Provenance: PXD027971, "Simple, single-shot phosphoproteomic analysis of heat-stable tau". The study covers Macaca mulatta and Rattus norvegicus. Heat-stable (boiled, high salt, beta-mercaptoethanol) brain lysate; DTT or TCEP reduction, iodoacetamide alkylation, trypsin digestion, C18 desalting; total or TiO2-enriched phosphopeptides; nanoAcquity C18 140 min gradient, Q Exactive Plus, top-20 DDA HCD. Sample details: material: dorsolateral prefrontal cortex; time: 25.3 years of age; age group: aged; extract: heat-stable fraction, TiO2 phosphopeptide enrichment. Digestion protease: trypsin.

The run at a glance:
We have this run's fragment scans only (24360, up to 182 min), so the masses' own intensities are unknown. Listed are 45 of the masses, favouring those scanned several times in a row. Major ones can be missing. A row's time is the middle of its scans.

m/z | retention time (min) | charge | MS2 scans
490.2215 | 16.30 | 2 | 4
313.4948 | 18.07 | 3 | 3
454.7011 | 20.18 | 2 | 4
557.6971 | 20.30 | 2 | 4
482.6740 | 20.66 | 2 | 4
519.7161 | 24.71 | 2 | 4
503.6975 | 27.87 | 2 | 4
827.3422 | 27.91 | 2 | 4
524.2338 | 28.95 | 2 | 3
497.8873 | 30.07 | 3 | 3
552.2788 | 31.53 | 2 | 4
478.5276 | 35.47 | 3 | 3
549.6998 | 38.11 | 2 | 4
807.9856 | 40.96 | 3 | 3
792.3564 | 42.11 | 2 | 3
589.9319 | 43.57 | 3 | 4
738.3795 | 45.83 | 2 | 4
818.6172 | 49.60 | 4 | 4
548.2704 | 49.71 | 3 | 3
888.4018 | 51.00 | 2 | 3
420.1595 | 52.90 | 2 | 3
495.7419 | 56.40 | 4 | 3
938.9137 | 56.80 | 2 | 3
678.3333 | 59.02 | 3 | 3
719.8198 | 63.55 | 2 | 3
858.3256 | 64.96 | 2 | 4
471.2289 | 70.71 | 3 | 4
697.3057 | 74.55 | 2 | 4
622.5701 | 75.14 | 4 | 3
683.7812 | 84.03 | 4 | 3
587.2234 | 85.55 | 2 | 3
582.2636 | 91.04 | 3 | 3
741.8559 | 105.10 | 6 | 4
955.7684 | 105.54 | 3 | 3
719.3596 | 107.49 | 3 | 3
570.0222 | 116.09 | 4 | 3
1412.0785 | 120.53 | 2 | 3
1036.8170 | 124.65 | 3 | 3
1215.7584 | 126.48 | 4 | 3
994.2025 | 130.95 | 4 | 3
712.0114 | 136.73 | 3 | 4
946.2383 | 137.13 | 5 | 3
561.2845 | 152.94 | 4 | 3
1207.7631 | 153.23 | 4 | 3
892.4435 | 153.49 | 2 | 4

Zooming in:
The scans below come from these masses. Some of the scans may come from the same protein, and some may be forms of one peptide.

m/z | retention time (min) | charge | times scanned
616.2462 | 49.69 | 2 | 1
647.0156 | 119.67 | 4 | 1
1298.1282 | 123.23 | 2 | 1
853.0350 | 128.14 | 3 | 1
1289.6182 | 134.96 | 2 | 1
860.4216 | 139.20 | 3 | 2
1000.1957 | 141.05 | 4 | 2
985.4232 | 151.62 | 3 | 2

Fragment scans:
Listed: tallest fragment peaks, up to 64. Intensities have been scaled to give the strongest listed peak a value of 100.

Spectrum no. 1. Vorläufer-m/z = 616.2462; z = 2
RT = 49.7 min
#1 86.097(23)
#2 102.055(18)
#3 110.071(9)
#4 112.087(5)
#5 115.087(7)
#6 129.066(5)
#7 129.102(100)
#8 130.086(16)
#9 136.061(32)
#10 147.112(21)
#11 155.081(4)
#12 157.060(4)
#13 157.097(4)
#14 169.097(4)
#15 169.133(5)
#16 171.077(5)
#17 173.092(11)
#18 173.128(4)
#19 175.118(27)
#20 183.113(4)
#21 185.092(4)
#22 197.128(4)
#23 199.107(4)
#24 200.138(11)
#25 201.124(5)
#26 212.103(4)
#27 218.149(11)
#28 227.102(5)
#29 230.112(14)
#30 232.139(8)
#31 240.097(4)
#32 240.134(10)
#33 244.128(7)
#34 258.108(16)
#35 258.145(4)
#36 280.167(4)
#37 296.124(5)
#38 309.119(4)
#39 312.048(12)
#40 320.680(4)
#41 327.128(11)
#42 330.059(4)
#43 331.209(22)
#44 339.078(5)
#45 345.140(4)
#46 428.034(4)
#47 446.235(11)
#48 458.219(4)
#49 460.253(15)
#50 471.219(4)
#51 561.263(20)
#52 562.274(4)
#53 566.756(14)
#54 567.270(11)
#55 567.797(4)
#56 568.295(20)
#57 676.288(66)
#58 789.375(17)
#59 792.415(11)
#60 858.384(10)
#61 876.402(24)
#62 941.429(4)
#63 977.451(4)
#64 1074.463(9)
Suggested sequence: SS(ph)TSIDDDVGR
Est. probability: 0.65
Next best: S(ph)STSIDDDVGR [0.30]
Labelled peaks (best match): {"86.097": "imm(L/I)", "112.087": "imm(R-NH3)", "157.060": "b2-H3PO4", "175.118": "y1", "232.139": "y2", "258.108": "b3-H3PO4", "331.209": "y3", "345.140": "b4-H3PO4", "446.235": "y4", "458.219": "b5-H3PO4", "561.263": "y5", "676.288": "y6", "789.375": "y7", "858.384": "y8-H2O", "876.402": "y8", "977.451": "y9"}

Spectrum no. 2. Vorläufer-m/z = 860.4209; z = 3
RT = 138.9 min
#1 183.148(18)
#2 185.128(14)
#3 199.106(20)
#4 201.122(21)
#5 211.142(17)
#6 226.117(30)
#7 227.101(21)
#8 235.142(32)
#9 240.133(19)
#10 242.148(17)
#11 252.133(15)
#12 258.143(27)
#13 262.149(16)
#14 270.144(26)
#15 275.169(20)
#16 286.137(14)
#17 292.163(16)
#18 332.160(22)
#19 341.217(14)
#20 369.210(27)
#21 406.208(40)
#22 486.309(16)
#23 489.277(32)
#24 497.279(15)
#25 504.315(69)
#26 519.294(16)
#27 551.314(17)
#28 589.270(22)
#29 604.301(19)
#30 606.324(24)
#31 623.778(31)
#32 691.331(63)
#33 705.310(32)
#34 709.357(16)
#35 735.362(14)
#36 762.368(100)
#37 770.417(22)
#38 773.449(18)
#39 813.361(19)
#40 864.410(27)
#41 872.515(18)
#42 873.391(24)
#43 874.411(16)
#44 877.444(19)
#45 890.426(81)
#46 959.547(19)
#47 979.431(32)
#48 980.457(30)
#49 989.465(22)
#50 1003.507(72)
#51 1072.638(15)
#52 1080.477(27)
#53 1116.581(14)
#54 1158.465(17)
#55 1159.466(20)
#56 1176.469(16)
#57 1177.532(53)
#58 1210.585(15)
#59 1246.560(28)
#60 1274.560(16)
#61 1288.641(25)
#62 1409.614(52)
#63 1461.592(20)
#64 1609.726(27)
Suggested sequence: VYKLPTAVSLYSPT(ph)DEQ(deam)SIMQK
Est. probability: 0.90
Labelled peaks: {"235.142": "a2", "252.133": "internal-PTA-H2O", "258.143": "y2-NH3", "270.144": "internal-PTA", "275.169": "y2", "332.160": "internal-SIM", "369.210": "internal-PTAV", "406.208": "y3", "486.309": "b4-H2O", "504.315": "b4", "519.294": "y4", "606.324": "y5", "623.778": "y11-H3PO4++", "705.310": "y12-H3PO4++", "735.362": "y6", "773.449": "b7", "864.410": "y7", "872.515": "b8", "890.426": "y16-H3PO4++", "959.547": "b9", "979.431": "y8", "989.465": "y18-H3PO4++", "1072.638": "b10", "1246.560": "y11-H3PO4", "1409.614": "y12-H3PO4", "1609.726": "y14-H3PO4"}

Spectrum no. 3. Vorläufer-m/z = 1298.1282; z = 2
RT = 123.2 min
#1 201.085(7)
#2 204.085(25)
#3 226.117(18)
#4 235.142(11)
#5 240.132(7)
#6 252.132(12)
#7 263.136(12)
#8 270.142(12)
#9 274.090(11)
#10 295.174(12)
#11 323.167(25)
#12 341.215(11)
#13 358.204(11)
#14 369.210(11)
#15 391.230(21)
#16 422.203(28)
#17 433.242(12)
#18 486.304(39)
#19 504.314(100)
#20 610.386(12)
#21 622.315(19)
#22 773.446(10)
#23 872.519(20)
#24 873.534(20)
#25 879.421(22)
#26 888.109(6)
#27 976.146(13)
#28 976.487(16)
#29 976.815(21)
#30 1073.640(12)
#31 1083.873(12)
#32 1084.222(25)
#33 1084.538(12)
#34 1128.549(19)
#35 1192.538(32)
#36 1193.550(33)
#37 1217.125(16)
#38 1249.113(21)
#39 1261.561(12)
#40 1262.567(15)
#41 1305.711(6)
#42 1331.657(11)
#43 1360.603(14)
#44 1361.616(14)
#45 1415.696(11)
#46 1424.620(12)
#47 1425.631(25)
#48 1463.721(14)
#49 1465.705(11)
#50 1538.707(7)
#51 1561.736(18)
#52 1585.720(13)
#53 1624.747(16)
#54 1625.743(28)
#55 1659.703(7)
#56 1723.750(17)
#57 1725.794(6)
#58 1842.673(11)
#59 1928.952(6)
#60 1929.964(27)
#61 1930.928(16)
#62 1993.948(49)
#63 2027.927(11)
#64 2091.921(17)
Suggested sequence: VYKLPTAVSLYS(ph)PTDEQSIM(ox)QK at M+1
Est. probability: 0.95
Labelled peaks: {"235.142": "a2", "252.132": "internal-PTA-H2O", "263.136": "b2", "270.142": "internal-PTA", "358.204": "y3-CH4SO", "369.210": "internal-PTAV", "391.230": "b3", "422.203": "y3", "486.304": "b4-H2O", "504.314": "b4", "622.315": "y5", "773.446": "b7", "872.519": "b8", "879.421": "y7", "1128.549": "y10-CH4SO", "1192.538": "y10", "1193.550": "y10 13C", "1261.561": "y11-H3PO4", "1262.567": "y11-H3PO4 13C", "1424.620": "y12-H3PO4", "1425.631": "y12-H3PO4 13C", "1624.747": "y14-H3PO4", "1625.743": "y14-H3PO4 13C"}

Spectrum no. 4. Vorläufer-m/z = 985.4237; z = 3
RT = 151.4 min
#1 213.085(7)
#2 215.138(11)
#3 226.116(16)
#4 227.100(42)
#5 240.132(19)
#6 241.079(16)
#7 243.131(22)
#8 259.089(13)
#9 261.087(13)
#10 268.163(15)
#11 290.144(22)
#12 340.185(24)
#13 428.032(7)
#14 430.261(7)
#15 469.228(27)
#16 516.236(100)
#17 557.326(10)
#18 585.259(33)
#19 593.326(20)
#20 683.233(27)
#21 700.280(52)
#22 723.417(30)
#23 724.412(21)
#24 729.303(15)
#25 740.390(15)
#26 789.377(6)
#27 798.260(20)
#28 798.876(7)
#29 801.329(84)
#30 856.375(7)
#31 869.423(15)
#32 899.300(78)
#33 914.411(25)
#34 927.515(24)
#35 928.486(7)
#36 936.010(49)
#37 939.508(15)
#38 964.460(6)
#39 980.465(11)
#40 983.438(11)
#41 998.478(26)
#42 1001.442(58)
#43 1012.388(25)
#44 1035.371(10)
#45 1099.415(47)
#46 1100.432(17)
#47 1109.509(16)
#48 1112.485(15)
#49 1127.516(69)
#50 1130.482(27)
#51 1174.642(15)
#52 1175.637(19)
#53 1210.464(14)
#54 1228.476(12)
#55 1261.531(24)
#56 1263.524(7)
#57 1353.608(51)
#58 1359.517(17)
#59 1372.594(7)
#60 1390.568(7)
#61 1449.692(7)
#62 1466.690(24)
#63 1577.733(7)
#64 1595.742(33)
Suggested sequence: KTSLYFEEEPELEMESLTDS(ph)PEDR
Est. probability: 0.99
Labelled peaks: {"215.138": "internal-LT", "227.100": "internal-EP", "241.079": "internal-EE-H2O", "243.131": "internal-EL", "259.089": "internal-EE", "261.087": "internal-EM", "290.144": "y2", "340.185": "internal-PEL", "430.261": "b4", "469.228": "internal-EPEL", "516.236": "y4", "585.259": "y5-H3PO4", "593.326": "b5", "683.233": "y5", "700.280": "y6-H3PO4", "729.303": "internal-PELEME", "740.390": "b6", "789.377": "b13-H2O++", "798.260": "y6", "801.329": "y13++", "869.423": "b7", "899.300": "y7", "914.411": "y8-H3PO4", "980.465": "b8-H2O", "998.478": "b8", "1001.442": "y9-H3PO4", "1012.388": "y8", "1099.415": "y9", "1109.509": "b9-H2O", "1127.516": "b9", "1130.482": "y10-H3PO4", "1210.464": "y10-H2O", "1228.476": "y10", "1261.531": "y11-H3PO4", "1353.608": "b11", "1359.517": "y11", "1390.568": "b23++", "1466.690": "b12", "1577.733": "b13-H2O", "1595.742": "b13"}

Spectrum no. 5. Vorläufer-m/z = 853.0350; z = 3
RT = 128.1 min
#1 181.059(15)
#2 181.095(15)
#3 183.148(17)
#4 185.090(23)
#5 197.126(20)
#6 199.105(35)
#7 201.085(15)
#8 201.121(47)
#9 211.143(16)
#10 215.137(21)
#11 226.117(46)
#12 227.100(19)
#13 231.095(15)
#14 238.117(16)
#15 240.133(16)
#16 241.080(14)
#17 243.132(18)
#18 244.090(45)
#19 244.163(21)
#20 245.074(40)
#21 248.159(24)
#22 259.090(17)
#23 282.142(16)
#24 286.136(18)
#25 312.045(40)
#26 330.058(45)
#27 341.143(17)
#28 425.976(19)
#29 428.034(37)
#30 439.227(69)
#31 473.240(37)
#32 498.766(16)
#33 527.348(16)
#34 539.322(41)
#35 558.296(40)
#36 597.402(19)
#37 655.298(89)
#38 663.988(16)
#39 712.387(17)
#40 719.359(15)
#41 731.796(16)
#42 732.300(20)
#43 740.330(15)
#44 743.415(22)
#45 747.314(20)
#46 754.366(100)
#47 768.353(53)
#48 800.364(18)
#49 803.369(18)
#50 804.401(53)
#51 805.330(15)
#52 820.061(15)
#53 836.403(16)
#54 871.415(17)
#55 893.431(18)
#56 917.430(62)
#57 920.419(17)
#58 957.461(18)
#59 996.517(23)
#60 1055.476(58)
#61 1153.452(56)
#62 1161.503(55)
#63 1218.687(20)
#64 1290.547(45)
Suggested sequence: ITQHFS(ph)TEEIEDEYVTDYTR at M+1
Est. probability: 0.65
Next best: ITQHFST(ph)EEIEDEYVTDYTR at M+1 [0.20]; IT(ph)QHFSTEEIEDEYVTDYTR at M+1 [0.05]
Labelled peaks (best match): {"197.126": "b2-H2O", "215.137": "b2", "439.227": "y3", "655.298": "y5", "754.366": "y6", "917.430": "y7", "1055.476": "b9-H3PO4", "1153.452": "b9", "1161.503": "y9", "1290.547": "y10"}

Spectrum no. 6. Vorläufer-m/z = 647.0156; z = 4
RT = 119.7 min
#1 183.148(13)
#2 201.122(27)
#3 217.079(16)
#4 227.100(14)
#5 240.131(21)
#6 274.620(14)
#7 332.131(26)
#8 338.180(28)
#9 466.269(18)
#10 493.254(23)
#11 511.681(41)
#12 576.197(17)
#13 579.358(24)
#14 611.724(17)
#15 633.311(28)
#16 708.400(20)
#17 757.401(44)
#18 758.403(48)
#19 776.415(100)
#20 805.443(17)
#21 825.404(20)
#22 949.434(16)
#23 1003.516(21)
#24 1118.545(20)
Suggested sequence: HSWHDEDDEAFDES(ph)PELKYR
Est. probability: 0.90
Labelled peaks: {"227.100": "internal-PE", "274.620": "b4++", "332.131": "b5++", "338.180": "y2", "466.269": "y3", "511.681": "b8++", "576.197": "b9++", "579.358": "y4", "611.724": "b10++", "633.311": "y10-H3PO4++", "708.400": "y5", "805.443": "y6", "1003.516": "y8-H3PO4", "1118.545": "y9-H3PO4"}

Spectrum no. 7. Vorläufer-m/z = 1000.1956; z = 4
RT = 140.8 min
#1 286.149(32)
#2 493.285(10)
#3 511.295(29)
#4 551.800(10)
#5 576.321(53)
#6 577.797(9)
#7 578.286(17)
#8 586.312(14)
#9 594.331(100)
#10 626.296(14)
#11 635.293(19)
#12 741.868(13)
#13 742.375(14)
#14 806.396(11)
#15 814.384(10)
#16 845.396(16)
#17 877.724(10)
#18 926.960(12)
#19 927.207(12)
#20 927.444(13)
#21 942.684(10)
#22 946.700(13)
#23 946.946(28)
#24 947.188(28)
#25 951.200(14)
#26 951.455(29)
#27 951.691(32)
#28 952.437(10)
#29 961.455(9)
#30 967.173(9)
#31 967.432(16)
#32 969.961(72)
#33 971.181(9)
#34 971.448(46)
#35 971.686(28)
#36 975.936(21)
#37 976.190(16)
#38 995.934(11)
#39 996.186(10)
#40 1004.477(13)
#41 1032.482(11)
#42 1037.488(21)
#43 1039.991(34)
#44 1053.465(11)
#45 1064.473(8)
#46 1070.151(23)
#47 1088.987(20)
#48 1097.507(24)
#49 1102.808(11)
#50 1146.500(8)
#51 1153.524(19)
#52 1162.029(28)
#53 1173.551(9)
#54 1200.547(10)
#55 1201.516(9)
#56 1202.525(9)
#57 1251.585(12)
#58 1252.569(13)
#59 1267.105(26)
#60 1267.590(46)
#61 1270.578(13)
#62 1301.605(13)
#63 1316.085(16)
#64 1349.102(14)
Suggested sequence: ERPKT(ph)PPSNLS(ph)PIEDAS(ph)PTEELRQAAEMEELHR
Est. probability: 0.75
Next best: ERPKTPPS(ph)NLS(ph)PIEDAS(ph)PTEELRQAAEMEELHR [0.10]
Labelled peaks (best match): {"286.149": "b2", "493.285": "b4-H2O", "511.295": "b4", "551.800": "b10-H3PO4++", "594.331": "b5-H3PO4", "635.293": "b11-H3PO4++", "741.868": "y12++", "742.375": "y12++ 13C", "806.396": "y13++", "814.384": "y6", "877.724": "y22+++", "961.455": "y16-NH3++", "969.961": "y16++", "995.934": "prec-NH3++++", "996.186": "prec-NH3++++ 13C", "1004.477": "y17-H3PO4++", "1039.991": "y18-H3PO4++", "1053.465": "y17++", "1088.987": "y18++", "1097.507": "y19-H3PO4++", "1102.808": "y28+++", "1146.500": "y19++", "1162.029": "y20-H3PO4++", "1202.525": "y20-NH3++", "1267.105": "y22-H3PO4++", "1316.085": "y22++"}

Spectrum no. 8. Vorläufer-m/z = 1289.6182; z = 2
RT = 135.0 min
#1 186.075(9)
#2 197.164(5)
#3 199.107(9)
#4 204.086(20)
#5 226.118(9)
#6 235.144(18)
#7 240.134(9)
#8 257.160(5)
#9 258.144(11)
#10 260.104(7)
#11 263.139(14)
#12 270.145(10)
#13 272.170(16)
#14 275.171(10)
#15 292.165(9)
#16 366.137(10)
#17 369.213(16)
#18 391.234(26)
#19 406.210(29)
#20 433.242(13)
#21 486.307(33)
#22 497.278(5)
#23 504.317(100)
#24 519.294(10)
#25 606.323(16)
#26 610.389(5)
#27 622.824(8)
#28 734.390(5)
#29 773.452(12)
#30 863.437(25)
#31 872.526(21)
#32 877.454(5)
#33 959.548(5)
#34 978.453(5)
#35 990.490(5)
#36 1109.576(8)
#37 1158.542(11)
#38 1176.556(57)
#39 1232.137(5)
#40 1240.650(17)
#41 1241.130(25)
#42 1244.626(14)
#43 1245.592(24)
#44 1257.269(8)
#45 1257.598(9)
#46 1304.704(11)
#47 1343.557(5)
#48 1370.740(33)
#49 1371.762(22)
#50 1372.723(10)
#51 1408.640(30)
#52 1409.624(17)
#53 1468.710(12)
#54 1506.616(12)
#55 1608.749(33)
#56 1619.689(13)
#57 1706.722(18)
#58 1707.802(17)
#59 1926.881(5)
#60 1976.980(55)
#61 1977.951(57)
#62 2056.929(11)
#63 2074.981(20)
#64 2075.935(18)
Against scan 2, the neutral mass is about 1.02 Da lighter. Recurring here: that scan's b4, b7, b8, b9, y2, y3, y4 and y5.
Suggested sequence: VYKLPTAVSLYS(ph)PTDEQSIMQK
Est. probability: 0.90
Labelled peaks: {"199.107": "internal-PT", "235.144": "a2", "257.160": "y2-H2O", "258.144": "y2-NH3", "260.104": "internal-MQ", "263.139": "b2", "270.145": "internal-PTA", "275.171": "y2", "292.165": "internal-YK", "369.213": "internal-PTAV", "391.234": "b3", "406.210": "y3", "486.307": "b4-H2O", "504.317": "b4", "519.294": "y4", "606.323": "y5", "734.390": "y6", "773.452": "b7", "863.437": "y7", "872.526": "b8", "959.548": "b9", "978.453": "y8", "1109.576": "y20-H3PO4++", "1158.542": "y20++", "1176.556": "y10", "1240.650": "prec-H3PO4++", "1245.592": "y11-H3PO4", "1304.704": "b12-H3PO4", "1343.557": "y11", "1408.640": "y12-H3PO4", "1506.616": "y12", "1608.749": "y14-H3PO4", "1619.689": "y13", "1706.722": "y14", "1707.802": "y15-H3PO4", "1976.980": "y18-H3PO4", "2056.929": "y18-H2O"}

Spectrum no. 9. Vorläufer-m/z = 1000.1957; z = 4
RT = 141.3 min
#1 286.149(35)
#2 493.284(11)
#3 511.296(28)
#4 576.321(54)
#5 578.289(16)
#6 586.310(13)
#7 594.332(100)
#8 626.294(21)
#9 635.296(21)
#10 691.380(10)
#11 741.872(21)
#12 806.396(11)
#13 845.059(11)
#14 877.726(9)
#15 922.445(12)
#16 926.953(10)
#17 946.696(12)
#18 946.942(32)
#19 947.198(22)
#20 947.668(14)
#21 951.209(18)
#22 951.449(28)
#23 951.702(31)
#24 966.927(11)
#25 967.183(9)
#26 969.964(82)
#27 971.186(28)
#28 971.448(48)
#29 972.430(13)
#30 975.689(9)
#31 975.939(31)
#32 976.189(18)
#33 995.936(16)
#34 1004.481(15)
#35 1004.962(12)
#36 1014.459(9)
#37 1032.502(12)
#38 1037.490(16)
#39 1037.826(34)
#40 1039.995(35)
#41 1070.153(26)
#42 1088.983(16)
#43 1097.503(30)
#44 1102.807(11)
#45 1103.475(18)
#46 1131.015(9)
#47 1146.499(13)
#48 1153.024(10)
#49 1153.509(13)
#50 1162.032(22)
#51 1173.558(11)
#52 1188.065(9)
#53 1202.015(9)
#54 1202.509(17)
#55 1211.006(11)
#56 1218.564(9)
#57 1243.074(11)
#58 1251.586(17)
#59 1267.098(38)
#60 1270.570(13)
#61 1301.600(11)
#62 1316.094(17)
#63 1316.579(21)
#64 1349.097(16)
Suggested sequence: ERPKT(ph)PPSNLS(ph)PIEDAS(ph)PTEELRQAAEMEELHR
Est. probability: 0.70
Next best: ERPKTPPS(ph)NLS(ph)PIEDAS(ph)PTEELRQAAEMEELHR [0.10]; ERPKT(ph)PPS(ph)NLSPIEDAS(ph)PTEELRQAAEMEELHR [0.10]
Labelled peaks (best match): {"286.149": "b2", "493.284": "b4-H2O", "511.296": "b4", "594.332": "b5-H3PO4", "635.296": "b11-H3PO4++", "691.380": "b6-H3PO4", "741.872": "y12++", "806.396": "y13++", "877.726": "y22+++", "969.964": "y16++", "975.689": "prec-H3PO4++++", "975.939": "prec-H3PO4++++ 13C", "976.189": "prec-H3PO4++++ 13C2", "995.936": "prec-NH3++++", "1004.481": "y17-H3PO4++", "1014.459": "y8", "1039.995": "y18-H3PO4++", "1088.983": "y18++", "1097.503": "y19-H3PO4++", "1102.807": "y28+++", "1146.499": "y19++", "1162.032": "y20-H3PO4++", "1202.015": "y20-H2O++", "1202.509": "y20-NH3++", "1211.006": "y20++", "1218.564": "y21-H3PO4++", "1267.098": "y22-H3PO4++", "1316.094": "y22++"}

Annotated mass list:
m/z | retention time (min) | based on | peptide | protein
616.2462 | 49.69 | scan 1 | SS(ph)TSIDDDVGR (site uncertain) | PCLO
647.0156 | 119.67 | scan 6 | HSWHDEDDEAFDES(ph)PELKYR | PCLO
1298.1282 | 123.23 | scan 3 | VYKLPTAVSLYS(ph)PTDEQSIM(ox)QK at M+1 | PCLO
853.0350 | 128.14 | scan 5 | ITQHFS(ph)TEEIEDEYVTDYTR at M+1 (site uncertain) | PCLO
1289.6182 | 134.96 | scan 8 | VYKLPTAVSLYS(ph)PTDEQSIMQK | PCLO
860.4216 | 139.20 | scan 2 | VYKLPTAVSLYSPT(ph)DEQ(deam)SIMQK | PCLO
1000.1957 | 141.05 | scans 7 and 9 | ERPKT(ph)PPSNLS(ph)PIEDAS(ph)PTEELRQAAEMEELHR (site uncertain) | PCLO
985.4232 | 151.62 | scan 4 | KTSLYFEEEPELEMESLTDS(ph)PEDR | PCLO

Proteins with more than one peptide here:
- Scans 1, 2, 3, 4, 5, 6, 7, 8 and 9: 6 peptides of Protein piccolo (PCLO, F7HKA9). These scans cover residues 1593-1603, 1605-1624, 1666-1689, 1799-1831, 1861-1882 and 2110-2129 of its 5181 residues.